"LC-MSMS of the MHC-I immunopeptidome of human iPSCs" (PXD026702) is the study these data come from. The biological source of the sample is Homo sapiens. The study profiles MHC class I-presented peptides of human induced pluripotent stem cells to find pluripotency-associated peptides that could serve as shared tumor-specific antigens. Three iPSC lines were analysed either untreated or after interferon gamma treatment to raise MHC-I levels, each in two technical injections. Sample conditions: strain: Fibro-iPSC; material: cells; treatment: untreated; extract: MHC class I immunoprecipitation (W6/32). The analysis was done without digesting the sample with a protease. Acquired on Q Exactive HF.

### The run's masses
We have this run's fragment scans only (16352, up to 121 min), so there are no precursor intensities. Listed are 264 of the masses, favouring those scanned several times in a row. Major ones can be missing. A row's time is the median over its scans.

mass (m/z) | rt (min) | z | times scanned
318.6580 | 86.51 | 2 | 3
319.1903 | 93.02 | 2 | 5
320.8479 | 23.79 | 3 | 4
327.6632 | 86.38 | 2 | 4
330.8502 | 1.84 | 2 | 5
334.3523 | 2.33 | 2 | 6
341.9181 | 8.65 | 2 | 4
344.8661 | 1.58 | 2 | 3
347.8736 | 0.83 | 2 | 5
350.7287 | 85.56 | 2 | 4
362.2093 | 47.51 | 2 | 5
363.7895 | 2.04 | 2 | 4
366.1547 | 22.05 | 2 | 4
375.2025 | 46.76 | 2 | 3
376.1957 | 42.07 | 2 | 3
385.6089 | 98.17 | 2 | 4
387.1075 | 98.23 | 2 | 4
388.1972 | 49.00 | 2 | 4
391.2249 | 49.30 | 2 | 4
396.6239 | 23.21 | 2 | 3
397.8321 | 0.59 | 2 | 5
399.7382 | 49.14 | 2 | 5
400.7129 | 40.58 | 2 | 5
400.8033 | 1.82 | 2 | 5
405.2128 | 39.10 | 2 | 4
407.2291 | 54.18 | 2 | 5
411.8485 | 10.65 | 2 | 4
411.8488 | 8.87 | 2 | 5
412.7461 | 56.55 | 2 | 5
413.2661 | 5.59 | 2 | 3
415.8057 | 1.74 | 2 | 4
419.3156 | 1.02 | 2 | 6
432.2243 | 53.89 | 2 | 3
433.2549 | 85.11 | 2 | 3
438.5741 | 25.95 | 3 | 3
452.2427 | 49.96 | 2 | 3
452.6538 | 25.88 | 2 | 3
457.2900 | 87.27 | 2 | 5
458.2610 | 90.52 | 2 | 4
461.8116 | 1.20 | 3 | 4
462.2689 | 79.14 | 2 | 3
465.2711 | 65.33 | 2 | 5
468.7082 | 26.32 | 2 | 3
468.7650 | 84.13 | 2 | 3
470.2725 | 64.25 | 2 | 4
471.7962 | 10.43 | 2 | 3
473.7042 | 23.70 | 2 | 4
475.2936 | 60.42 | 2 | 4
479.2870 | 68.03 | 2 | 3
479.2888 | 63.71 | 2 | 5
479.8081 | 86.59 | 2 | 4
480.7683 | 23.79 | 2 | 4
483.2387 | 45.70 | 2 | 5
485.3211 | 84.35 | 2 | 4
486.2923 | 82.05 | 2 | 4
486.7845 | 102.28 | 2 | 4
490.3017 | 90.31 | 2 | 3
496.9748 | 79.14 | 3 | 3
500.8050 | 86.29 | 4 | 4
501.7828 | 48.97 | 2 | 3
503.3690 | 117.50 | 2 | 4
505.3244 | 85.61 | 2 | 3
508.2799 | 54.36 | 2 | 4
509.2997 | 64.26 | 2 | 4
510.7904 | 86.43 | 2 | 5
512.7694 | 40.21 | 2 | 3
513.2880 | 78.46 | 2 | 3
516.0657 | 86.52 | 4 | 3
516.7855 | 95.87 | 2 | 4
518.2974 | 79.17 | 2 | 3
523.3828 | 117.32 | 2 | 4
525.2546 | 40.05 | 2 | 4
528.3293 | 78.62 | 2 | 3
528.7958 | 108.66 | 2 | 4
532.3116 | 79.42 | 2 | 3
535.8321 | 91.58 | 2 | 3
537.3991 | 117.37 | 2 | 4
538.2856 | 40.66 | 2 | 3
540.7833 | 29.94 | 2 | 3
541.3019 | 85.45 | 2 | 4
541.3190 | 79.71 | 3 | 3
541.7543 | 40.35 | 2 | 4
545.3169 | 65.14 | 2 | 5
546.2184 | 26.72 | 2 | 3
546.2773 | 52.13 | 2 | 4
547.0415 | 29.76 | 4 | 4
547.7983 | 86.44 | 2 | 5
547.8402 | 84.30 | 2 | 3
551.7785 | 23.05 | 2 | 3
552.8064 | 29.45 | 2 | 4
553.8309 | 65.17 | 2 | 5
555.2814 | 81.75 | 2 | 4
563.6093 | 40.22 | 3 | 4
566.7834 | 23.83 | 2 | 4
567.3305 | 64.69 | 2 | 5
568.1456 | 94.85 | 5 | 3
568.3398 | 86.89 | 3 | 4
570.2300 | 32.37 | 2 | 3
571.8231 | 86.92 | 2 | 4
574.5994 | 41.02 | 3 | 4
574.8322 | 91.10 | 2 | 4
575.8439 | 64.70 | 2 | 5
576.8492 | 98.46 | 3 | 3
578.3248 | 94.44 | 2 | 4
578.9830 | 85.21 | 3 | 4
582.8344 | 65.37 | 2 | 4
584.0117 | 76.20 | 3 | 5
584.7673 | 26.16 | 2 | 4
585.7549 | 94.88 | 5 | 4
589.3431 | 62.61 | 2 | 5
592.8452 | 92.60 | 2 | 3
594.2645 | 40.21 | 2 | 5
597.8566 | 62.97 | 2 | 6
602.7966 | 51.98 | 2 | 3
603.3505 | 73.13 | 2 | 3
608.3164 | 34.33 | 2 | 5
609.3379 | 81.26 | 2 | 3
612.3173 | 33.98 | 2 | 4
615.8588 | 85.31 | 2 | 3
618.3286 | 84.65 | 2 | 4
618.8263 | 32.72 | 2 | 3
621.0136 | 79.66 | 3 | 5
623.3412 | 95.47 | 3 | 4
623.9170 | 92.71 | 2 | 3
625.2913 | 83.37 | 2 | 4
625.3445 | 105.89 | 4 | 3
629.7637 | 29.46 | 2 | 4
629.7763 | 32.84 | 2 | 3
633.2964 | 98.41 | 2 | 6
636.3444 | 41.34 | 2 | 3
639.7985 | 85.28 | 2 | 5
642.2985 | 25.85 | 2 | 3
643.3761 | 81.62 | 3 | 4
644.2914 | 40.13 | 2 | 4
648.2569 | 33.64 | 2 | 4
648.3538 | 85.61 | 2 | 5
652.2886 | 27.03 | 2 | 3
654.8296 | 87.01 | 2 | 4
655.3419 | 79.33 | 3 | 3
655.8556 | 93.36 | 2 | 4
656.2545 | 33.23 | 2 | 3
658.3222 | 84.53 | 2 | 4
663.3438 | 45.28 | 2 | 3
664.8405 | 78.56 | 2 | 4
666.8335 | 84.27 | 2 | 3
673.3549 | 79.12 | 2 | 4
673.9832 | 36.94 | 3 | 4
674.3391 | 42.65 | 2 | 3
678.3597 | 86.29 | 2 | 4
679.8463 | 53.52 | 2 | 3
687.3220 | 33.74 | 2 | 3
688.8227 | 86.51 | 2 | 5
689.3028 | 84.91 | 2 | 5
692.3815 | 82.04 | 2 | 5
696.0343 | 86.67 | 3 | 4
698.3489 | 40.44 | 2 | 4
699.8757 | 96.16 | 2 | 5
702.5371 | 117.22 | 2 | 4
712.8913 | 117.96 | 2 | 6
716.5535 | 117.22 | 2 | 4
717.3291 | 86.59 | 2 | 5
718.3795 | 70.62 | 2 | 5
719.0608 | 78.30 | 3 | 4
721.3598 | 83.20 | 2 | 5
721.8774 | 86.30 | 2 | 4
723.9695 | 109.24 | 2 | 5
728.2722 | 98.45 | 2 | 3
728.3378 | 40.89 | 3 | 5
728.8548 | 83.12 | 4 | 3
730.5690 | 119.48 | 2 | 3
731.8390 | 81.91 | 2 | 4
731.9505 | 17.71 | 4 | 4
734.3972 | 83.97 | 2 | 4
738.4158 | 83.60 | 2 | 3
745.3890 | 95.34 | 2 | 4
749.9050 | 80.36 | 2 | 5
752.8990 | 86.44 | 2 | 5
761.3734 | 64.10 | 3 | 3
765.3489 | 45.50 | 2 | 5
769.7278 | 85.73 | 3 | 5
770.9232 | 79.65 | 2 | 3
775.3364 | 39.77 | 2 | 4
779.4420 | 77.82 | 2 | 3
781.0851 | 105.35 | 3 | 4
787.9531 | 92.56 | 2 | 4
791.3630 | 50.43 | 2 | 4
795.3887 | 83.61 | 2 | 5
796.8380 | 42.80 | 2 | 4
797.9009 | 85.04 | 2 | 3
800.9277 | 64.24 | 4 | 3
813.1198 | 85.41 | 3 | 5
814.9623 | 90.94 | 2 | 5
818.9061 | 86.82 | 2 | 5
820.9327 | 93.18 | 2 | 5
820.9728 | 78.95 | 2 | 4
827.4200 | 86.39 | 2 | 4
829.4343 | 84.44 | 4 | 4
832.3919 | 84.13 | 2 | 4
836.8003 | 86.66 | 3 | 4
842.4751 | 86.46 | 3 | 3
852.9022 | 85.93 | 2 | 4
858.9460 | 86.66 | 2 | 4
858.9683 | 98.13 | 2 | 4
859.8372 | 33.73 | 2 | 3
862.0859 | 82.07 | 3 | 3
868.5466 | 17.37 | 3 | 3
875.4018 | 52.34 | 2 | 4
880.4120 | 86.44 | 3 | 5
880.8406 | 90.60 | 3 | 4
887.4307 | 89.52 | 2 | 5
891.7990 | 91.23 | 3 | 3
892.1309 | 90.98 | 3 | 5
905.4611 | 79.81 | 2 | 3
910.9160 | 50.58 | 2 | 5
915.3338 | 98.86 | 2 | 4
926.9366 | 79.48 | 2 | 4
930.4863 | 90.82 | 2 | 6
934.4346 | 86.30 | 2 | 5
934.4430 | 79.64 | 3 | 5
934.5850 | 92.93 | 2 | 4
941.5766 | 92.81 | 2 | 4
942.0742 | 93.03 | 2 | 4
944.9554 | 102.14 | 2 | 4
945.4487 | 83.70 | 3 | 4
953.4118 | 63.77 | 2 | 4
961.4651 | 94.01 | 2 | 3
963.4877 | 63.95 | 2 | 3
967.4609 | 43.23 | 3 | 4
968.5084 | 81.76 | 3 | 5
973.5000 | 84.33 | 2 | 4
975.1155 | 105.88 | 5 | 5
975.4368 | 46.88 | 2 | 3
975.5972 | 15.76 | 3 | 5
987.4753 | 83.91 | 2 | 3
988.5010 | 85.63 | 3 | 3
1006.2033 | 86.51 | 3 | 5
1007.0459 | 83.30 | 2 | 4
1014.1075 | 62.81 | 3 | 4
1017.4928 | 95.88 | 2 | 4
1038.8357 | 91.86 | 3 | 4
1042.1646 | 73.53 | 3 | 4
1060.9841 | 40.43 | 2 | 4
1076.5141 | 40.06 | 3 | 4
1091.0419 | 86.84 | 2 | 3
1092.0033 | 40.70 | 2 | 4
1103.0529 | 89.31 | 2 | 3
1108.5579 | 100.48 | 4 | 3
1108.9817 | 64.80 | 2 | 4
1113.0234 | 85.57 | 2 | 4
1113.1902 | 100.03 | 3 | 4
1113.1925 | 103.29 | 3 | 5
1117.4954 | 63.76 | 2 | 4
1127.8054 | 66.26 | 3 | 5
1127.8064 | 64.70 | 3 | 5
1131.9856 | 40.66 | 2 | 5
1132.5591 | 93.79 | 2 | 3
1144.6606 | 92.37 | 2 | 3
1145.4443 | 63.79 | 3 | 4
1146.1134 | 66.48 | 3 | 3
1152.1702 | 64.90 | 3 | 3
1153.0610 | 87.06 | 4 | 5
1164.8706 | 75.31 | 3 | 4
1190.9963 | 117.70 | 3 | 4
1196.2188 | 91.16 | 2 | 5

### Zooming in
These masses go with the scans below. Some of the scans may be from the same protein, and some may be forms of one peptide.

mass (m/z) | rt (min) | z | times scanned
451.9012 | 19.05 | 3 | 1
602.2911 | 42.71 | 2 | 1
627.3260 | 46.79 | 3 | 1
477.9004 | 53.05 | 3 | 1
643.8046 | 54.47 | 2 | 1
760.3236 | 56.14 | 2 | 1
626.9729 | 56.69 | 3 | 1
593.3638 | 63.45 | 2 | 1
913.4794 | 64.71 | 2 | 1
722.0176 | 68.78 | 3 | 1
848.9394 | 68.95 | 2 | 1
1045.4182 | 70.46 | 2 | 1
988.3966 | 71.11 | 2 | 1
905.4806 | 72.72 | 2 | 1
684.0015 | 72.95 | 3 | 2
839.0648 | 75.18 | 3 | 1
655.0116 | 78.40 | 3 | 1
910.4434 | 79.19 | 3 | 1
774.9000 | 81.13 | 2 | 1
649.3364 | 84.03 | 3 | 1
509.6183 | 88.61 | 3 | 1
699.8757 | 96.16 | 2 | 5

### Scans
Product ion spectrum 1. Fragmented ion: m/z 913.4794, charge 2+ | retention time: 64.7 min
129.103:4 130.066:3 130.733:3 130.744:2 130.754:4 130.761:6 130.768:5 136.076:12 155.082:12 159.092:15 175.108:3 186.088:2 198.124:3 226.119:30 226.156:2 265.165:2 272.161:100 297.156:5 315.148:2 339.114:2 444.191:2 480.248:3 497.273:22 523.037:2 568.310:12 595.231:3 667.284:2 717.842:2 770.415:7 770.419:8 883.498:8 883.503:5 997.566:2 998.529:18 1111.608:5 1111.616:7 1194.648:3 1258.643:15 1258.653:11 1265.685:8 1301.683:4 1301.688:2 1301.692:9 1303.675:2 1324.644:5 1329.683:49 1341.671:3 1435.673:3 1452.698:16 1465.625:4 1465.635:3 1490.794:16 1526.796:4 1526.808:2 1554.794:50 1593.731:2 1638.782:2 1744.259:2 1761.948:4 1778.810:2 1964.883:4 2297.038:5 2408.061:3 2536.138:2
Explained peaks: 155.082 (internal PG) | 175.108 (y2+) | 198.124 (internal PQ-CO) | 226.119 (internal PQ) | 272.161 (y3+) | 297.156 (internal APQ) | 444.191 (internal M[Oxidation]APQ) | 480.248 (y5-NH3+) | 497.273 (y5+) | 568.310 (y6+) | 770.415 (b7+) | 883.498 (b8+) | 998.529 (b9+) | 1111.608 (b10+) | 1194.648 (b11-CH4SO+) | 1258.643 (b11+) | 1265.685 (b12-CH4SO+) | 1301.688 (a12+) | 1329.683 (b12+) | 1490.794 (b14-CH4SO+) | 1526.796 (a14+) | 1554.794 (b14+)
ID: LARNLSDIDLM[Oxidation]APQPGV
Confidence: high, 99%
Alternatives: none in contention
Protein: Mitochondrial import receptor subunit TOM6 homolog (TOMM6, Q96B49)

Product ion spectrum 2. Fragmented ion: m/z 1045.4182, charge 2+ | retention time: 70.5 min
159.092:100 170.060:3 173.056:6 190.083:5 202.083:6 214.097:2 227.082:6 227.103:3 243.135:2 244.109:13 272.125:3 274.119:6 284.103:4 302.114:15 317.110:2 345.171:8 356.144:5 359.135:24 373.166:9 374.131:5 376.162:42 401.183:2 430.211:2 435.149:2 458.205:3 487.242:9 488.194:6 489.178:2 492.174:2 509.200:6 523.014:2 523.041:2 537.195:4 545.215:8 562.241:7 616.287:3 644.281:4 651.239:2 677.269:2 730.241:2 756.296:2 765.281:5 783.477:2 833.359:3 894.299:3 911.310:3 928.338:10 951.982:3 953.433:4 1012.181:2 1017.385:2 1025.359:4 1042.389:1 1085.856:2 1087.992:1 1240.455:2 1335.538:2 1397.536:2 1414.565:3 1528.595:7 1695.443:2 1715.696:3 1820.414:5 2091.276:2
Explained peaks: 159.092 (imm(W)) | 173.056 (y2-NH3+) | 190.083 (y2+) | 202.083 (b2+) | 244.109 (internal WG) | 272.125 (internal GVD) | 274.119 (internal DW-CO) | 302.114 (internal DW) | 317.110 (b3+) | 345.171 (internal WW-CO) | 359.135 (y3-NH3+) | 373.166 (internal WW) | 374.131 (b4+) | 376.162 (y3+) | 401.183 (internal VDW) | 458.205 (internal GVDW) | 488.194 (internal DWW) | 509.200 (a5+) | 537.195 (b5+) | 545.215 (y4-NH3+) | 562.241 (y4+) | 651.239 (b7+) | 677.269 (y5+) | 765.281 (b8+) | 833.359 (y7+) | 911.310 (b9-NH3+) | 928.338 (b9+) | 1025.359 (b10-NH3+) | 1042.389 (b10+) | 1240.455 (b12-NH3+) | 1528.595 (b15+)
ID: NSDGYGGNYNSQGVDWWGN
Confidence: high, 99%
Alternatives: none in contention
Protein: ATP-dependent RNA helicase DDX3X (DDX3X, O00571) (or a close relative)

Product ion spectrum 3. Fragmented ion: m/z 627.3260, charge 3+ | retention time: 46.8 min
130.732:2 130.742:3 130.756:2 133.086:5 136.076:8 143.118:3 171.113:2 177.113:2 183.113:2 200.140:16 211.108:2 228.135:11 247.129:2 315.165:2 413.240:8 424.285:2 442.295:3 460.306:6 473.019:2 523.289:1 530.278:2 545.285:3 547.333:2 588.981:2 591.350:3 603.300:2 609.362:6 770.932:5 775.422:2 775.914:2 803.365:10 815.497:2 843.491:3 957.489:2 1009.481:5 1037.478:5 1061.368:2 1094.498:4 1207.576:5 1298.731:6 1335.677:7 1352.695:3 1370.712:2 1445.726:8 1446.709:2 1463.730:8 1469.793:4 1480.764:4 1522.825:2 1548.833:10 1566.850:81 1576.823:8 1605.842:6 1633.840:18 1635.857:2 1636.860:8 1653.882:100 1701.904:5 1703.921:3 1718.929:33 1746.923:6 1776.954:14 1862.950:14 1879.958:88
Explained peaks: 247.129 (y2+) | 413.240 (y8-H2O++) | 545.285 (y5+) | 803.365 (b7+) | 843.491 (y8+) | 1009.481 (a9+) | 1037.478 (b9+) | 1094.498 (b10+) | 1207.576 (b11+) | 1335.677 (b12+) | 1445.726 (b13-H2O+) | 1446.709 (b13-NH3+) | 1463.730 (b13+) | 1548.833 (a14+) | 1576.823 (b14+) | 1605.842 (a15+) | 1633.840 (b15+) | 1718.929 (a16+) | 1746.923 (b16+) | 1879.958 (parent+)
ID: [Acetyl]-SSTRSQNPHGLKQIGLD
Confidence: high, 99%
Alternatives: none in contention
Protein: Cullin-1 (CUL1, Q13616)

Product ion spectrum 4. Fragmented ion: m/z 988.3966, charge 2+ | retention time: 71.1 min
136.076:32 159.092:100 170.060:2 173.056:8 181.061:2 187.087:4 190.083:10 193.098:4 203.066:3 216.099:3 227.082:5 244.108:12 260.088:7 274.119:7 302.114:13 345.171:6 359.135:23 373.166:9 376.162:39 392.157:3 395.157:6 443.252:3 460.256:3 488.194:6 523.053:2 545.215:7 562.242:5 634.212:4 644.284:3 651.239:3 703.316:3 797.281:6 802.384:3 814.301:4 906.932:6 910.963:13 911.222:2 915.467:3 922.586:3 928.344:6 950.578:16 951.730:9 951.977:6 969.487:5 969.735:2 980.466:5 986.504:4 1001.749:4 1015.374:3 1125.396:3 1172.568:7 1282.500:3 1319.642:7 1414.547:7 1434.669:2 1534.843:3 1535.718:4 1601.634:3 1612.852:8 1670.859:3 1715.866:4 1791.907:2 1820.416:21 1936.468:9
Compared with scan 2, this peptide measures about 114.04 Da lighter. Recurring here: scan 2's y2+, y3+ and y4+. Moved by the same mass: scan 2's b3+ to 203.066 (b2+ here), b4+ to 260.088 (b3+ here), b8+ to 651.239 (b7+ here), b9+ to 814.301 (b8+ here), b10+ to 928.344 (b9+ here).
Explained peaks: 136.076 (imm(Y)) | 159.092 (imm(W)) | 173.056 (y2-NH3+) | 190.083 (y2+) | 203.066 (b2+) | 216.099 (internal SQ) | 244.108 (internal WG) | 260.088 (b3+) | 274.119 (internal DW-CO) | 302.114 (internal DW) | 345.171 (internal WW-CO) | 359.135 (y3-NH3+) | 373.166 (internal WW) | 376.162 (y3+) | 392.157 (internal NYN) | 488.194 (internal DWW) | 545.215 (y4-NH3+) | 562.242 (y4+) | 634.212 (b7-NH3+) | 651.239 (b7+) | 797.281 (b8-NH3+) | 814.301 (b8+) | 928.344 (b9+) | 1015.374 (b10+) | 1282.500 (b13-NH3+) | 1414.547 (b14+)
ID: SDGYGGNYNSQGVDWWGN
Confidence: high, 99%
Alternatives: none in contention
Protein: ATP-dependent RNA helicase DDX3X (DDX3X, O00571) (or a close relative)

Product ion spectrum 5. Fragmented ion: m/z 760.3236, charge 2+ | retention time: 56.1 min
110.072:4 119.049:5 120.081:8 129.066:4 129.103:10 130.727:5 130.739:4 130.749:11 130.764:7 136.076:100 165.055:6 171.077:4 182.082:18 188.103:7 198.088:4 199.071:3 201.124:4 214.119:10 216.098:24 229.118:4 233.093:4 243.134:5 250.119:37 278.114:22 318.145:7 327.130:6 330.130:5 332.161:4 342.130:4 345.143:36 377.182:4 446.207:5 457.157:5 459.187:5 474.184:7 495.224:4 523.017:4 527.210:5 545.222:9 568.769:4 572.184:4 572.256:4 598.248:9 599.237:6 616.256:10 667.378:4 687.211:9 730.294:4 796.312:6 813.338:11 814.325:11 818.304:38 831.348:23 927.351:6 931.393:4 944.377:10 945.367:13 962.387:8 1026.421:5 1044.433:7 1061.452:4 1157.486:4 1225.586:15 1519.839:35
Explained peaks: 136.076 (imm(Y)) | 182.082 (y1+) | 188.103 (a2+) | 198.088 (b2-H2O+) | 199.071 (b2-NH3+) | 214.119 (internal VN) | 216.098 (b2+) | 233.093 (internal TM) | 250.119 (internal NY-CO) | 278.114 (internal NY) | 327.130 (b3-H2O+) | 330.130 (internal EEA) | 345.143 (b3+) | 377.182 (internal VNY) | 446.207 (internal NTMV) | 457.157 (b4-NH3+) | 459.187 (y3+) | 474.184 (b4+) | 527.210 (b5-H2O+) | 545.222 (b5+) | 598.248 (b6-H2O+) | 599.237 (b6-NH3+) | 616.256 (b6+) | 730.294 (b7+) | 813.338 (b8-H2O+) | 814.325 (b8-NH3+) | 831.348 (b8+) | 944.377 (b9-H2O+) | 945.367 (b9-NH3+) | 962.387 (b9+) | 1044.433 (b10-NH3+) | 1061.452 (b10+) | 1157.486 (b11-H2O+)
ID: NTEEAANTMVNYY
Confidence: high, 99%
Alternatives: none in contention
Protein: Polypyrimidine tract-binding protein 1 (PTBP1, P26599)

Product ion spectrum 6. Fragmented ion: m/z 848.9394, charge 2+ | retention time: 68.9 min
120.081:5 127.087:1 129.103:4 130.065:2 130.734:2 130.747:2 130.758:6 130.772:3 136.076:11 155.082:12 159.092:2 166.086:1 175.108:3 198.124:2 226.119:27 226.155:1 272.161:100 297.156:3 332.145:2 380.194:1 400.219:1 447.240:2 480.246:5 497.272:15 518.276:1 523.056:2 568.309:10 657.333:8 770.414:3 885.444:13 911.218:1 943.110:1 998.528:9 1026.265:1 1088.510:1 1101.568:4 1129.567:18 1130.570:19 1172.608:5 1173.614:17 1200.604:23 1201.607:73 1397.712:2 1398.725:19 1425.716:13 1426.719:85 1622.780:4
Against scan 1, the neutral mass is about 129.08 Da lighter. Shared peaks include that scan's y2+, y3+, y5+ and y6+. Shifted by that mass: scan 1's b11+ to 1129.567 (b10+ here), b12+ to 1200.604 (b11+ here), b14+ to 1425.716 (b13+ here).
Explained peaks: 127.087 (internal PG-CO) | 155.082 (internal PG) | 175.108 (y2+) | 198.124 (internal PQ-CO) | 226.119 (internal PQ) | 272.161 (y3+) | 297.156 (internal APQ) | 380.194 (internal PQPG) | 400.219 (y4+) | 480.246 (y5-NH3+) | 497.272 (y5+) | 568.309 (y6+) | 657.333 (b6+) | 770.414 (b7+) | 885.444 (b8+) | 998.528 (b9+) | 1101.568 (a10+) | 1129.567 (b10+) | 1130.570 (b10+ M+1) | 1172.608 (a11+) | 1200.604 (b11+) | 1425.716 (b13+)
ID: ARNLSDIDLMAPQPGV
Confidence: high, 99%
Alternatives: none in contention
Protein: Mitochondrial import receptor subunit TOM6 homolog (TOMM6, Q96B49)

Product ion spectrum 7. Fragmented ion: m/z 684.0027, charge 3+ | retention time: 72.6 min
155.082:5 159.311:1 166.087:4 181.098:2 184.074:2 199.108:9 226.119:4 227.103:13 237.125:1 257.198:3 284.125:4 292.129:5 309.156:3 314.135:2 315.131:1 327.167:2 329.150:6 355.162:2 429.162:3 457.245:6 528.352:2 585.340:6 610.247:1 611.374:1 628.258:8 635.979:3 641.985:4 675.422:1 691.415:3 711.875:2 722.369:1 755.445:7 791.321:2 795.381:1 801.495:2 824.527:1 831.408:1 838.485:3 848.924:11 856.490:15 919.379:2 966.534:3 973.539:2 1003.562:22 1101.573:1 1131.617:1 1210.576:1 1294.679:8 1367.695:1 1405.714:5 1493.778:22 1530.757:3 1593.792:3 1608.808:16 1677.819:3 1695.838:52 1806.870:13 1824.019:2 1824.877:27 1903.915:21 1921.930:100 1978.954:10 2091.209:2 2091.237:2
Explained peaks: 155.082 (internal GP) | 166.087 (y1+) | 199.108 (internal PE-CO) | 226.119 (b3+) | 227.103 (internal PE) | 257.198 (internal KK) | 284.125 (internal GPE) | 292.129 (internal QY) | 314.135 (internal PES) | 315.131 (internal DAQ) | 327.167 (a4+) | 329.150 (y2+) | 355.162 (b4+) | 429.162 (internal PESD) | 457.245 (y3+) | 585.340 (y4+) | 610.247 (b7-H2O+) | 628.258 (b7+) | 711.875 (y11++) | 755.445 (y6+) | 838.485 (y7-H2O+) | 856.490 (y7+) | 919.379 (b9+) | 1003.562 (y8+) | 1131.617 (y9+) | 1294.679 (y10+) | 1405.714 (y11-NH3+) | 1493.778 (y12+) | 1608.808 (y13+) | 1677.819 (y14-H2O+) | 1695.838 (y14+) | 1806.870 (y15-H2O+) | 1824.877 (y15+) | 1903.915 (y16-H2O+) | 1921.930 (y16+) | 1978.954 (y17+)
ID: AGPESDAQYQFTGIKKYF
Confidence: high, 99%
Alternatives: none in contention
Protein: ATP synthase F(0) complex subunit k, mitochondrial (ATP5MK, Q96IX5)

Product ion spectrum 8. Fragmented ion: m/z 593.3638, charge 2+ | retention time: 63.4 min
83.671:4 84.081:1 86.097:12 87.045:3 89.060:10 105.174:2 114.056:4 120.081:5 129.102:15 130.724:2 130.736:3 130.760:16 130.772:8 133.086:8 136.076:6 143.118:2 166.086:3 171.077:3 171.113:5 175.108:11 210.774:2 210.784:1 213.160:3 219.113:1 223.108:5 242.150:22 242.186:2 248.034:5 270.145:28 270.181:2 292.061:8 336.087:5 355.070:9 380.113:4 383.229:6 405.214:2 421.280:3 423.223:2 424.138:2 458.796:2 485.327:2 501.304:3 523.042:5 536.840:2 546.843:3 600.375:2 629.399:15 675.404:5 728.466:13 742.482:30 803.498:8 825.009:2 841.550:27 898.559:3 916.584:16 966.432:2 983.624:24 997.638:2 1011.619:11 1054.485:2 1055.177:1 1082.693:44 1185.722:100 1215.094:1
Explained peaks: 84.081 (imm(K-NH3)) | 86.097 (imm(L/I)) | 114.056 (b1+) | 171.077 (b2+) | 175.108 (y2+) | 242.150 (a3+) | 270.145 (b3+) | 270.181 (y3-H2O+) | 383.229 (b4+) | 458.796 (y9++) | 536.840 (y11++) | 546.843 (b11-H2O++) | 675.404 (y7+) | 803.498 (y8+) | 916.584 (y9+) | 983.624 (a10+) | 997.638 (y10-H2O+) | 1011.619 (b10+) | 1185.722 (parent+)
ID: [Acetyl]-AGVLKKTTGLVG
Confidence: high, 99%
Alternatives: none in contention
Protein: NADH dehydrogenase [ubiquinone] 1 alpha subcomplex subunit 5 (NDUFA5, Q16718)

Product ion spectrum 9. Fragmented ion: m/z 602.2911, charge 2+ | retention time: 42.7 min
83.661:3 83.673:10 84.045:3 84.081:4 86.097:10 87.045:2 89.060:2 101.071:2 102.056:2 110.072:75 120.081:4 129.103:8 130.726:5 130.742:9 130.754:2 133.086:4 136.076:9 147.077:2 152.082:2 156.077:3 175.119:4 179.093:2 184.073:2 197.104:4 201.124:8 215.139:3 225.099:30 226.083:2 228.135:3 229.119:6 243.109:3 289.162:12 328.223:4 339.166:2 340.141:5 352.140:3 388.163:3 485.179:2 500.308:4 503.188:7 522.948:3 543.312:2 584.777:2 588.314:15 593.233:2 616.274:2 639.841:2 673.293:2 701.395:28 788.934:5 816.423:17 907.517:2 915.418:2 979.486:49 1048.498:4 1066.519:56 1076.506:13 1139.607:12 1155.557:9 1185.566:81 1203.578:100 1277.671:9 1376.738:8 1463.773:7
Explained peaks: 84.045 (imm(E-H2O)) | 86.097 (imm(L/I)) | 102.056 (imm(E)) | 110.072 (imm(H)) | 136.076 (imm(Y)) | 175.119 (y1+) | 197.104 (a2+) | 201.124 (internal DL-CO) | 225.099 (b2+) | 229.119 (internal DL) | 289.162 (y2+) | 388.163 (b3+) | 485.179 (b4-H2O+) | 503.188 (b4+) | 588.314 (y5+) | 616.274 (b5+) | 673.293 (b6+) | 701.395 (y6+) | 816.423 (y7+) | 915.418 (b8+) | 979.486 (y8+) | 1048.498 (y9-H2O+) | 1066.519 (y9+) | 1203.578 (parent+)
ID: HSYDLGIENR
Confidence: high, 99%
Alternatives: none in contention
Protein: Isocitrate dehydrogenase [NADP] cytoplasmic (IDH1, O75874)

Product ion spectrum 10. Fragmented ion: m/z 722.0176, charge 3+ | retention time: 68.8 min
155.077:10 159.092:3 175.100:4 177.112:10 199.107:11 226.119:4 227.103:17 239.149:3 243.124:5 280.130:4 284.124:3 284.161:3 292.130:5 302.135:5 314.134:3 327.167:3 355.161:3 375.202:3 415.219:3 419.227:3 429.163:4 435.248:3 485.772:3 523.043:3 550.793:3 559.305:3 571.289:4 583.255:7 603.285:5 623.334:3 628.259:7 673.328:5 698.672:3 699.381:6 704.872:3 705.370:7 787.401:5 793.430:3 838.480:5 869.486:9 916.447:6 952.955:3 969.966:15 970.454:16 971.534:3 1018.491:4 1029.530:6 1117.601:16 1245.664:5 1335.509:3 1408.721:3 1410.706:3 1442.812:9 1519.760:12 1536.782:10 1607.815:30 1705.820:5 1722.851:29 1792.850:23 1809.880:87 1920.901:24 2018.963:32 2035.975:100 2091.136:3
Against scan 7, this peptide measures about 114.04 Da heavier. The peaks in common include scan 7's b3+, b4+ and b7+. Shifted by that mass: that scan's y1+ to 280.130 (y2+ here), y3+ to 571.289 (y4+ here), y4+ to 699.381 (y5+ here), y6+ to 869.486 (y7+ here), y8+ to 1117.601 (y9+ here).
Explained peaks: 199.107 (internal PE-CO) | 226.119 (b3+) | 227.103 (internal PE) | 280.130 (y2+) | 284.124 (internal GPE) | 292.130 (internal QY) | 314.134 (internal PES) | 327.167 (a4+) | 355.161 (b4+) | 419.227 (internal FTGI) | 429.163 (internal PESD) | 435.248 (y7++) | 485.772 (y8++) | 550.793 (y9-NH3++) | 559.305 (y9++) | 571.289 (y4+) | 623.334 (y10++) | 628.259 (b7+) | 699.381 (y5+) | 704.872 (y11++) | 869.486 (y7+) | 969.966 (y16++) | 1018.491 (y17++) | 1117.601 (y9+) | 1245.664 (y10+) | 1408.721 (y11+) | 1519.760 (y12-NH3+) | 1536.782 (y12+) | 1607.815 (y13+) | 1705.820 (y14-NH3+) | 1722.851 (y14+) | 1792.850 (y15-NH3+) | 1809.880 (y15+) | 1920.901 (y16-H2O+) | 2018.963 (y17-NH3+) | 2035.975 (y17+)
ID: AGPESDAQYQFTGIKKYFN
Confidence: high, 99%
Alternatives: none in contention
Protein: ATP synthase F(0) complex subunit k, mitochondrial (ATP5MK, Q96IX5)
Probable co-eluting peptide: TAEILELAGNAARD (2+, m/z 722.37): 302.135 (b3+) | 415.219 (b4+) | 603.285 (y6+) | 787.401 (y8+) | 916.447 (y9+) | 1029.530 (y10+)

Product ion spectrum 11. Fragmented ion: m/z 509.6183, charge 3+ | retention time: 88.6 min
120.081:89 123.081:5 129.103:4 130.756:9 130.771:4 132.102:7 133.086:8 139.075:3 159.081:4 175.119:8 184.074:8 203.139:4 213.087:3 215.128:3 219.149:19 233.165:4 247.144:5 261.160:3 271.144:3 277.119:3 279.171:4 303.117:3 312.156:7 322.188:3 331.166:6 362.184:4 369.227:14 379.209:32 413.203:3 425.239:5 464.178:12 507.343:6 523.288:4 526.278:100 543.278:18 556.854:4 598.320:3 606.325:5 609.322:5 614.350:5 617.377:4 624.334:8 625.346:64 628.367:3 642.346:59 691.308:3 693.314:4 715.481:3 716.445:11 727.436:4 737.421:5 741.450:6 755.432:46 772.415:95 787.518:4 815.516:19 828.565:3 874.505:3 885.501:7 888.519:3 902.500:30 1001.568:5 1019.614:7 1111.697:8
Explained peaks: 120.081 (imm(F)) | 175.119 (y1+) | 213.087 (internal PD) | 219.149 (internal FV-CO) | 233.165 (internal IF-CO) | 247.144 (internal FV) | 261.160 (internal IF) | 312.156 (internal PDV) | 322.188 (y2+) | 362.184 (y3-NH3+) | 379.209 (y3+) | 413.203 (internal TPDV) | 425.239 (internal PDVI) | 526.278 (y4+) | 543.278 (b5+) | 614.350 (a6+) | 624.334 (b6-H2O+) | 625.346 (y5+) | 642.346 (b6+) | 727.436 (a7+) | 737.421 (b7-H2O+) | 755.432 (b7+) | 772.415 (y6+) | 874.505 (a8+) | 885.501 (y7+) | 902.500 (b8+) | 1001.568 (b9+)
ID: KTTPDVIFVFGFR
Confidence: high, 99%
Alternatives: none in contention
Protein: Small ribosomal subunit protein eS24 (RPS24, P62847)

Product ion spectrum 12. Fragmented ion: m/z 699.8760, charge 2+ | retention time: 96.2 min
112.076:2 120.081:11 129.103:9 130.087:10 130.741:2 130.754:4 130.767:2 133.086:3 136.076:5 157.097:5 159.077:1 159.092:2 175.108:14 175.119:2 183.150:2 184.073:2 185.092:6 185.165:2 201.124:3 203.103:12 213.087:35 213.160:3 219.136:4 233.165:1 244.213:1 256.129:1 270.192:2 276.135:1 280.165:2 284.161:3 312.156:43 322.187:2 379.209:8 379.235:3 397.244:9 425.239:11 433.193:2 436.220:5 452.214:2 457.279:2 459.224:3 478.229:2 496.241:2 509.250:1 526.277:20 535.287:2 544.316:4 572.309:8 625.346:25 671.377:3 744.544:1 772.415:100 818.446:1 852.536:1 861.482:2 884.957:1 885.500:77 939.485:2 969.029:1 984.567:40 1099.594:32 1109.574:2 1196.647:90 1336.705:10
Compared with scan 11, this peptide measures about 128.10 Da lighter. Recurring here: that scan's y1+, y2+, y3+, y4+, y5+, y6+ and y7+.
Explained peaks: 120.081 (imm(F)) | 175.108 (a2+) | 175.119 (y1+) | 185.092 (b2-H2O+) | 185.165 (internal VI-CO) | 203.103 (b2+) | 213.087 (internal PD) | 213.160 (internal VI) | 312.156 (internal PDV) | 322.187 (y2+) | 379.209 (y3+) | 425.239 (internal PDVI) | 496.241 (b5-H2O+) | 509.250 (y4-NH3+) | 526.277 (y4+) | 572.309 (internal PDVIF) | 625.346 (y5+) | 671.377 (internal PDVIFV) | 772.415 (y6+) | 885.500 (y7+) | 984.567 (y8+) | 1099.594 (y9+) | 1196.647 (y10+)
ID: TTPDVIFVFGFR
Confidence: high, 99%
Alternatives: none in contention
Protein: Small ribosomal subunit protein eS24 (RPS24, P62847)

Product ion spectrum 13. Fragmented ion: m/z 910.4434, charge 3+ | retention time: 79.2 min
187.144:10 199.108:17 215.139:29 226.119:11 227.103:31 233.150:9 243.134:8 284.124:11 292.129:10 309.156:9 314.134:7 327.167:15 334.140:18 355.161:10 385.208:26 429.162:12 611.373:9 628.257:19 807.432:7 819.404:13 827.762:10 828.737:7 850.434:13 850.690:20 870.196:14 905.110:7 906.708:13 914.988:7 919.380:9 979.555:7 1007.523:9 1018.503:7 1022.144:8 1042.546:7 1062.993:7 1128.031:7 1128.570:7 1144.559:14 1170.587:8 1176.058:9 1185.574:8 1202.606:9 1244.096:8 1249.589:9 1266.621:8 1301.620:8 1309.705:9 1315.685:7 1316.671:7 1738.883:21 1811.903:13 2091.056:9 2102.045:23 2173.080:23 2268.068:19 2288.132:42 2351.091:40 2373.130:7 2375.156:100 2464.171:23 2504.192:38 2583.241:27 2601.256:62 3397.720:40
Relative to scan 10, the neutral mass is about 565.28 Da heavier. The peaks in common include scan 10's b3+, b4+ and b7+. Moved by the same mass: scan 10's y12+ to 2102.045 (y17+ here), y13+ to 2173.080 (y18+ here), y14+ to 2288.132 (y19+ here), y15+ to 2375.156 (y20+ here), y17+ to 2601.256 (y22+ here).
Explained peaks: 199.108 (internal PE-CO) | 215.139 (y2-H2O+) | 226.119 (b3+) | 227.103 (internal PE) | 233.150 (y2+) | 284.124 (internal GPE) | 292.129 (internal QY) | 314.134 (internal PES) | 327.167 (a4+) | 355.161 (b4+) | 429.162 (internal PESD) | 628.257 (b7+) | 919.380 (b9+) | 1144.559 (y19++) | 1244.096 (y21-NH3++) | 2102.045 (y17+) | 2173.080 (y18+) | 2288.132 (y19+) | 2375.156 (y20+) | 2504.192 (y21+) | 2583.241 (y22-H2O+) | 2601.256 (y22+)
ID: AGPESDAQYQFTGIKKYFNSYTLT
Confidence: fairly high, 90%
Alternatives: none in contention
Protein: ATP synthase F(0) complex subunit k, mitochondrial (ATP5MK, Q96IX5)

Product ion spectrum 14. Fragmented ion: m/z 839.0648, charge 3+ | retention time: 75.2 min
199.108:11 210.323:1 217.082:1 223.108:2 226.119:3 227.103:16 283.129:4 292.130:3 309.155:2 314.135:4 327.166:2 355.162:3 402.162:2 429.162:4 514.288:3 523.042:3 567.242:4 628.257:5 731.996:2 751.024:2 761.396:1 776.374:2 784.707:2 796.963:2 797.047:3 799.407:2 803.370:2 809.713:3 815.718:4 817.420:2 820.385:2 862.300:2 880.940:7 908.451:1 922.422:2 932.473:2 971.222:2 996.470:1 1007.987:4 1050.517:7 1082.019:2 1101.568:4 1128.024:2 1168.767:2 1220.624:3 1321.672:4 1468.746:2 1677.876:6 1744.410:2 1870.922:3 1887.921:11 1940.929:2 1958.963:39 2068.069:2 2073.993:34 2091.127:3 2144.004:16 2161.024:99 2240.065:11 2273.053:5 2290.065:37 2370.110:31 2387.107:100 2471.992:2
Relative to scan 13, the neutral mass is about 214.14 Da lighter. The peaks in common include scan 13's b3+, b4+ and b7+. Shifted by that mass: scan 13's y17+ to 1887.921 (y15+ here), y18+ to 1958.963 (y16+ here), y19+ to 2073.993 (y17+ here), y20+ to 2161.024 (y18+ here), y21+ to 2290.065 (y19+ here).
Explained peaks: 199.108 (internal PE-CO) | 217.082 (internal ES) | 226.119 (b3+) | 227.103 (internal PE) | 283.129 (y2+) | 292.130 (internal QY) | 314.135 (internal PES) | 327.166 (a4+) | 355.162 (b4+) | 402.162 (internal SDAQ) | 429.162 (internal PESD) | 628.257 (b7+) | 922.422 (y7+) | 1007.987 (b18-NH3++) | 1050.517 (y8+) | 1220.624 (y10+) | 1321.672 (y11+) | 1468.746 (y12+) | 1870.922 (y15-NH3+) | 1887.921 (y15+) | 1940.929 (y16-H2O+) | 1958.963 (y16+) | 2073.993 (y17+) | 2144.004 (y18-NH3+) | 2161.024 (y18+) | 2273.053 (y19-NH3+) | 2290.065 (y19+) | 2370.110 (y20-NH3+) | 2387.107 (y20+)
ID: AGPESDAQYQFTGIKKYFNSYT
Confidence: high, 99%
Alternatives: none in contention
Protein: ATP synthase F(0) complex subunit k, mitochondrial (ATP5MK, Q96IX5)

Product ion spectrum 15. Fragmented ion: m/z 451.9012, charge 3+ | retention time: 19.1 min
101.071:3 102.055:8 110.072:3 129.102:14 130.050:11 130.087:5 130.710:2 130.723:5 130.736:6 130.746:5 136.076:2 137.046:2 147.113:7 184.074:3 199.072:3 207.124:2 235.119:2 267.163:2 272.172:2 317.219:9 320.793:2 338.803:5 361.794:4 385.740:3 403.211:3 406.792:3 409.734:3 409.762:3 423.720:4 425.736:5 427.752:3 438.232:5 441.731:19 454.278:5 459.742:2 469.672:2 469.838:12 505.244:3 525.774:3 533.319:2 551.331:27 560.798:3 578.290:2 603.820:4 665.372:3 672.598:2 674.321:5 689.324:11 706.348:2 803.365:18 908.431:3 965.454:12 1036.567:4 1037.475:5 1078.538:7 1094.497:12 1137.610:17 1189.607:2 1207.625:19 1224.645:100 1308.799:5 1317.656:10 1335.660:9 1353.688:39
Against scan 3, this peptide measures about 526.27 Da lighter. The peaks in common include that scan's b7+, b9+ and b10+. Moved by the same mass: scan 3's y8+ to 317.219 (y3+ here).
Explained peaks: 101.071 (imm(Q)) | 102.055 (a1+) | 110.072 (imm(H)) | 129.102 (y1-H2O+) | 130.050 (b1+) | 130.087 (y1-NH3+) | 147.113 (y1+) | 199.072 (b2-H2O+) | 207.124 (internal PH-CO) | 235.119 (internal PH) | 317.219 (y3+) | 454.278 (y4+) | 551.331 (y5+) | 560.798 (y10-NH3++) | 603.820 (y11-H2O++) | 665.372 (y6+) | 689.324 (b6+) | 803.365 (b7+) | 1036.567 (y9+) | 1037.475 (b9+) | 1094.497 (b10+) | 1137.610 (y10+) | 1207.625 (y11-NH3+) | 1224.645 (y11+) | 1353.688 (parent+)
ID: [Acetyl]-SSTRSQNPHGLK
Confidence: high, 99%
Alternatives: none in contention
Protein: Cullin-1 (CUL1, Q13616)

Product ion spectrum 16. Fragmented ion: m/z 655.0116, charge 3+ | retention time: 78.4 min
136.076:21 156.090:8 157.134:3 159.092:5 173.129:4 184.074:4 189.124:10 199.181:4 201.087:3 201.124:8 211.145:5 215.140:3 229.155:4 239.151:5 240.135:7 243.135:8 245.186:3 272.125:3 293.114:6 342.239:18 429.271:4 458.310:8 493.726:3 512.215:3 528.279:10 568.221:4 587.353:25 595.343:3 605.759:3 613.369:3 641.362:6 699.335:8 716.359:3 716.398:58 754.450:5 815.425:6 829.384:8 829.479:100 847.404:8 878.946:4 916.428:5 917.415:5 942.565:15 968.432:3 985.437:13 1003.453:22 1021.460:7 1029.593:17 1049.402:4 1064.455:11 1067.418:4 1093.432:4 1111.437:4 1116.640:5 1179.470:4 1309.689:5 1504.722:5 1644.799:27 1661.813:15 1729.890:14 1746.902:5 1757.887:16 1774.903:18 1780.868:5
Explained peaks: 173.129 (internal SI-CO) | 189.124 (y2+) | 201.087 (internal AE) | 201.124 (internal SI) | 215.140 (internal LE-CO) | 239.151 (b2-H2O+) | 240.135 (b2-NH3+) | 243.135 (internal LE) | 458.310 (y4+) | 528.279 (internal LEER) | 587.353 (y5+) | 699.335 (b7-NH3+) | 716.359 (b7+) | 716.398 (y6+) | 829.384 (b8-H2O+) | 829.479 (y7+) | 847.404 (b8+) | 878.946 (b16-H2O++) | 916.428 (b9-H2O+) | 917.415 (b9-NH3+) | 942.565 (y8+) | 1003.453 (b10-H2O+) | 1021.460 (b10+) | 1029.593 (y9+) | 1116.640 (y10+) | 1644.799 (b15-NH3+) | 1661.813 (b15+) | 1746.902 (a16+) | 1757.887 (b16-NH3+) | 1774.903 (b16+)
ID: QKTGTAEMSSILEERILG
Confidence: high, 99%
Alternatives: none in contention
Protein: ATP synthase F(1) complex subunit alpha, mitochondrial (ATP5F1A, P25705)

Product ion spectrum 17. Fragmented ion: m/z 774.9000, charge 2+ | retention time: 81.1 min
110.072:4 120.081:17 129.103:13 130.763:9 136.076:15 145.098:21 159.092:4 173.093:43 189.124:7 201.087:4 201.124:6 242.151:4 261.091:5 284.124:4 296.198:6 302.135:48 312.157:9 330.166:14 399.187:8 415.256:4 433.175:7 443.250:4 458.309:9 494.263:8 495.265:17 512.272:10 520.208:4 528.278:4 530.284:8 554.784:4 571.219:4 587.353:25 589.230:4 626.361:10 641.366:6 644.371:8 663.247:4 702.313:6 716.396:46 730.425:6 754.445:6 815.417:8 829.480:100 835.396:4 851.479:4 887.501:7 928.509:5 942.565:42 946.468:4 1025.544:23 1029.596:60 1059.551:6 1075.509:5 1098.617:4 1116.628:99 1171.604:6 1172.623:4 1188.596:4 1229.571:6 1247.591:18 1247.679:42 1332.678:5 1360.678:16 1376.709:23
Against scan 16, this peptide measures about 414.23 Da lighter. Shared peaks include that scan's y2+, y4+, y5+, y6+, y7+, y8+, y9+ and y10+. Moved by the same mass: that scan's b7+ to 302.135 (b3+ here), b8+ to 433.175 (b4+ here), b15+ to 1247.591 (b11+ here), b16+ to 1360.678 (b12+ here).
Explained peaks: 145.098 (a2+) | 173.093 (b2+) | 189.124 (y2+) | 201.087 (internal AE) | 201.124 (internal SI) | 261.091 (internal EM) | 284.124 (b3-H2O+) | 302.135 (b3+) | 433.175 (b4+) | 443.250 (internal SILE) | 458.309 (y4+) | 520.208 (b5+) | 528.278 (internal LEER) | 587.353 (y5+) | 589.230 (b6-H2O+) | 702.313 (b7-H2O+) | 716.396 (y6+) | 829.480 (y7+) | 942.565 (y8+) | 1029.596 (y9+) | 1098.617 (y10-H2O+) | 1116.628 (y10+) | 1247.591 (b11+) | 1247.679 (y11+) | 1332.678 (a12+) | 1360.678 (b12+) | 1376.709 (y12+)
ID: TAEMSSILEERILG
Confidence: high, 99%
Alternatives: none in contention
Protein: ATP synthase F(1) complex subunit alpha, mitochondrial (ATP5F1A, P25705)

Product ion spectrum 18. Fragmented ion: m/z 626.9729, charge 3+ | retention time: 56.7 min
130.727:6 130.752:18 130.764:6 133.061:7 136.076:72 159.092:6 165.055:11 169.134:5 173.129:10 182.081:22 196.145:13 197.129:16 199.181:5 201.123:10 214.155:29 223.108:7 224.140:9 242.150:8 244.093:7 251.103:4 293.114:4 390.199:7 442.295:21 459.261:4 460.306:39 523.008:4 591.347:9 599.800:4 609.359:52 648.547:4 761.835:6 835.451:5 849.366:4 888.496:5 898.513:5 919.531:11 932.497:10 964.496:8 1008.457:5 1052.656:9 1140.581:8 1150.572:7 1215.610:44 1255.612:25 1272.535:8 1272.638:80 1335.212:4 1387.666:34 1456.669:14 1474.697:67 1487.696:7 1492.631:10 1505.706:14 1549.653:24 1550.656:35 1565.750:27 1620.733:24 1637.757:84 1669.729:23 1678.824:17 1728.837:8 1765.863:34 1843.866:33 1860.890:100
Explained peaks: 133.061 (y1+) | 136.076 (imm(Y)) | 214.155 (a2+) | 223.108 (internal YS-CO) | 224.140 (b2-H2O+) | 242.150 (b2+) | 244.093 (y2-H2O+) | 251.103 (internal YS) | 390.199 (y3+) | 599.800 (y11-NH3++) | 932.497 (y8+) | 1215.610 (y11+) | 1255.612 (y12-NH3+) | 1272.638 (y12+) | 1387.666 (y13+) | 1474.697 (y14+) | 1620.733 (y15-NH3+) | 1637.757 (y15+) | 1728.837 (b16-H2O+)
ID: QIYSDGPGEALRAMKEN
Confidence: high, 99%
Alternatives: none in contention
Protein: ATP-dependent RNA helicase DDX3X (DDX3X, O00571)

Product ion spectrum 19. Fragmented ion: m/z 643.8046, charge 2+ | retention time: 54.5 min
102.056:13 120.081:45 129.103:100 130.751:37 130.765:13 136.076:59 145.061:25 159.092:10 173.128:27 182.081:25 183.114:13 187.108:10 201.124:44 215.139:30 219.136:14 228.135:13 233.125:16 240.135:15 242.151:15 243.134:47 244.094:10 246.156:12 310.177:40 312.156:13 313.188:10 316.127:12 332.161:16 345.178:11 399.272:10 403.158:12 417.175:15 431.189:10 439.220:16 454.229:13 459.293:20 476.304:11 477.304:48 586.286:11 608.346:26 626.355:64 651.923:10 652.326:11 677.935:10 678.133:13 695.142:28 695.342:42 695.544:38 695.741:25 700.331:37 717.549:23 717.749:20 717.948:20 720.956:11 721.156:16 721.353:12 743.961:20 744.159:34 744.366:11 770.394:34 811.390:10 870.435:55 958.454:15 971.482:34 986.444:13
Explained peaks: 102.056 (imm(E)) | 120.081 (imm(F)) | 136.076 (imm(Y)) | 145.061 (b2+) | 182.081 (y1+) | 310.177 (y2+) | 316.127 (b4+) | 417.175 (b5+) | 439.220 (y3+) | 586.286 (y4+) | 700.331 (y5+) | 870.435 (y7+) | 971.482 (y8+)
ID: SGGNTGINFEKY
Confidence: high, 99%
Alternatives: none in contention
Protein: ATP-dependent RNA helicase DDX3X (DDX3X, O00571) (or a close relative)

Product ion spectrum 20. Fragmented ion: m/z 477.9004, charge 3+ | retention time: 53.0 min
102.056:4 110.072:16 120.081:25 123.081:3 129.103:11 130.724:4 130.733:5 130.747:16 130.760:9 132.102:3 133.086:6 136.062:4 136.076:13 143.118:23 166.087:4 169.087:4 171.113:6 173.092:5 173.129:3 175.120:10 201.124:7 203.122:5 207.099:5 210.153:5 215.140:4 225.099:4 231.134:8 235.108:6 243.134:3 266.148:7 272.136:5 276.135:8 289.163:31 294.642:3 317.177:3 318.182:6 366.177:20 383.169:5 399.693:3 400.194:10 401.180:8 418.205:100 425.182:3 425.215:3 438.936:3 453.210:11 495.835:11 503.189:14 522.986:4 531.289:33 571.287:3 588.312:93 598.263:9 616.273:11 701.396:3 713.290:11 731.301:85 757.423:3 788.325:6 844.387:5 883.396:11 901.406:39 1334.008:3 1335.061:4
Against scan 9, the neutral mass is about 228.11 Da heavier. Shared peaks include that scan's y1+, y2+, y5+ and y6+. Moved by the same mass: that scan's b2+ to 453.210 (b4+ here), b3+ to 616.273 (b5+ here), b4+ to 731.301 (b6+ here), b5+ to 844.387 (b7+ here), b6+ to 901.406 (b8+ here).
Explained peaks: 102.056 (imm(E)) | 110.072 (imm(H)) | 136.076 (imm(Y)) | 143.118 (internal LG-CO) | 171.113 (internal LG) | 175.120 (y1+) | 201.124 (a2+) | 215.140 (internal IE-CO) | 225.099 (internal HS) | 243.134 (internal IE) | 266.148 (y4++) | 272.136 (y2-NH3+) | 289.163 (y2+) | 366.177 (b3+) | 400.194 (y3-H2O+) | 401.180 (y3-NH3+) | 418.205 (y3+) | 425.215 (a4+) | 453.210 (b4+) | 503.189 (internal HSYD) | 531.289 (y4+) | 571.287 (y5-NH3+) | 588.312 (y5+) | 598.263 (b5-H2O+) | 616.273 (b5+) | 701.396 (y6+) | 713.290 (b6-H2O+) | 731.301 (b6+) | 844.387 (b7+) | 883.396 (b8-H2O+) | 901.406 (b8+)
ID: DLHSYDLGIENR
Confidence: high, 99%
Alternatives: none in contention
Protein: Isocitrate dehydrogenase [NADP] cytoplasmic (IDH1, O75874)

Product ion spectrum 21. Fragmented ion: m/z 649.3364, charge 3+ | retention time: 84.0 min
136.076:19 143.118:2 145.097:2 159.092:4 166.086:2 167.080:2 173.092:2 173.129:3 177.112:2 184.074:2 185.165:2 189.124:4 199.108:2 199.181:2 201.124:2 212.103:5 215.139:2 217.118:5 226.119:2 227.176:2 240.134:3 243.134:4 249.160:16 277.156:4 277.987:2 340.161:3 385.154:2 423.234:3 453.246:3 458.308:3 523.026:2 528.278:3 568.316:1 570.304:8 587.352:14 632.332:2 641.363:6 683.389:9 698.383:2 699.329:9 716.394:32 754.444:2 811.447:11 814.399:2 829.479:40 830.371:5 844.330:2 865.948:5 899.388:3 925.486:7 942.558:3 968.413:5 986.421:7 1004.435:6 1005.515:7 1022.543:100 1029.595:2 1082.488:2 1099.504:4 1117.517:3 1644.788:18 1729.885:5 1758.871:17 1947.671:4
Compared with scan 16, this peptide measures about 17.03 Da lighter. The peaks in common include scan 16's y2+, y4+, y5+, y6+, y7+, y8+ and y9+. Moved by the same mass: that scan's b7+ to 699.329, b8+ to 830.371, b10+ to 1004.435, b15+ to 1644.788.
Explained peaks: 189.124 (y2+) | 240.134 (b2+) | 458.308 (y4+) | 528.278 (internal LEER) | 587.352 (y5+) | 698.383 (y6-H2O+) | 699.329 (b7+) | 716.394 (y6+) | 829.479 (y7+) | 830.371 (b8+) | 899.388 (b9-H2O+) | 942.558 (y8+) | 986.421 (b10-H2O+) | 1004.435 (b10+) | 1029.595 (y9+) | 1099.504 (b11-H2O+) | 1117.517 (b11+) | 1644.788 (b15+)
ID: [Gln->pyro-Glu]-QKTGTAEMSSILEERILG
Confidence: high, 99%
Alternatives: none in contention
Protein: ATP synthase F(1) complex subunit alpha, mitochondrial (ATP5F1A, P25705)

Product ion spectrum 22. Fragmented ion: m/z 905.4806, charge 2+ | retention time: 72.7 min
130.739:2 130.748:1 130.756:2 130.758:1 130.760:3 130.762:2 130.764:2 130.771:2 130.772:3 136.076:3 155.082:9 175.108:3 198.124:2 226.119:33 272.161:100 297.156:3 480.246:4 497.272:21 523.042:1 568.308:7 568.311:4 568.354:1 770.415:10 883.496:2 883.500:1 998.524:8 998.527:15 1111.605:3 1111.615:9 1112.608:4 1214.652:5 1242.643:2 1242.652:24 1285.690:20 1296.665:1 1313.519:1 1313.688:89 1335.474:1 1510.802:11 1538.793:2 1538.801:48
Relative to scan 1, this peptide measures about 16.00 Da lighter. The peaks in common include scan 1's b7+, b8+, b9+, b10+, y2+, y3+, y5+ and y6+. Moved by the same mass: scan 1's b11+ to 1242.652, b12+ to 1313.688, b14+ to 1538.801.
Explained peaks: 155.082 (internal PG) | 175.108 (y2+) | 198.124 (internal PQ-CO) | 226.119 (internal PQ) | 272.161 (y3+) | 297.156 (internal APQ) | 480.246 (y5-NH3+) | 497.272 (y5+) | 568.308 (y6+) | 568.354 (b5+) | 770.415 (b7+) | 883.500 (b8+) | 998.527 (b9+) | 1111.615 (b10+) | 1112.608 (b10+ M+1) | 1214.652 (a11+) | 1242.652 (b11+) | 1285.690 (a12+) | 1296.665 (b12-NH3+) | 1313.688 (b12+) | 1510.802 (a14+) | 1538.801 (b14+)
ID: LARNLSDIDLMAPQPGV
Confidence: high, 99%
Alternatives: none in contention
Protein: Mitochondrial import receptor subunit TOM6 homolog (TOMM6, Q96B49)

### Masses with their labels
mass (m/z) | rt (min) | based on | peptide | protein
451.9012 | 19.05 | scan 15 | [Acetyl]-SSTRSQNPHGLK | CUL1
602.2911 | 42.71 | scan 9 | HSYDLGIENR | IDH1
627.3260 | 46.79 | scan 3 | [Acetyl]-SSTRSQNPHGLKQIGLD | CUL1
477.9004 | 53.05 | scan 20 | DLHSYDLGIENR | IDH1
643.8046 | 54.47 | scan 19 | SGGNTGINFEKY | DDX3X (or a close relative)
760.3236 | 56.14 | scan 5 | NTEEAANTMVNYY | PTBP1
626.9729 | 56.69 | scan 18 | QIYSDGPGEALRAMKEN | DDX3X
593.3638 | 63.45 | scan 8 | [Acetyl]-AGVLKKTTGLVG | NDUFA5
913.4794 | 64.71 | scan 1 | LARNLSDIDLM[Oxidation]APQPGV | TOMM6
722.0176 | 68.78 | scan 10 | AGPESDAQYQFTGIKKYFN | ATP5MK
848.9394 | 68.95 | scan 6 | ARNLSDIDLMAPQPGV | TOMM6
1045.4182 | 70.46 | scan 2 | NSDGYGGNYNSQGVDWWGN | DDX3X (or a close relative)
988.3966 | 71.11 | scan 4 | SDGYGGNYNSQGVDWWGN | DDX3X (or a close relative)
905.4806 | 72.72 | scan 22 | LARNLSDIDLMAPQPGV | TOMM6
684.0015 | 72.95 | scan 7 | AGPESDAQYQFTGIKKYF | ATP5MK
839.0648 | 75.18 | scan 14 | AGPESDAQYQFTGIKKYFNSYT | ATP5MK
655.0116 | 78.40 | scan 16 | QKTGTAEMSSILEERILG | ATP5F1A
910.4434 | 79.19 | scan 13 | AGPESDAQYQFTGIKKYFNSYTLT | ATP5MK
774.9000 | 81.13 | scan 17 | TAEMSSILEERILG | ATP5F1A
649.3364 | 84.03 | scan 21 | [Gln->pyro-Glu]-QKTGTAEMSSILEERILG | ATP5F1A
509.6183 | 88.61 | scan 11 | KTTPDVIFVFGFR | RPS24
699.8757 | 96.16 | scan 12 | TTPDVIFVFGFR | RPS24

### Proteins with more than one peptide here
- Scans 1, 6 and 22: 2 peptides of Mitochondrial import receptor subunit TOM6 homolog (TOMM6, Q96B49). These scans cover residues 58-74 of its 74 residues.
- Scans 2, 4, 18 and 19: 4 peptides of ATP-dependent RNA helicase DDX3X (DDX3X, O00571). These scans cover residues 152-163, 241-257 and 644-662 of its 662 residues. 3 of the peptides could also come from a close relative.
- Scans 3 and 15: 2 peptides of Cullin-1 (CUL1, Q13616). These scans cover residues 2-18 of its 776 residues.
- Scans 7, 10, 13 and 14: 4 peptides of ATP synthase F(0) complex subunit k, mitochondrial (ATP5MK, Q96IX5). These scans cover residues 2-25 of its 58 residues.
- Scans 9 and 20: 2 peptides of Isocitrate dehydrogenase [NADP] cytoplasmic (IDH1, O75874). These scans cover residues 38-49 of its 414 residues.
- Scans 11 and 12: 2 peptides of Small ribosomal subunit protein eS24 (RPS24, P62847). These scans cover residues 49-61 of its 133 residues.
- Scans 16, 17 and 21: 2 peptides of ATP synthase F(1) complex subunit alpha, mitochondrial (ATP5F1A, P25705). These scans cover residues 44-61 of its 553 residues.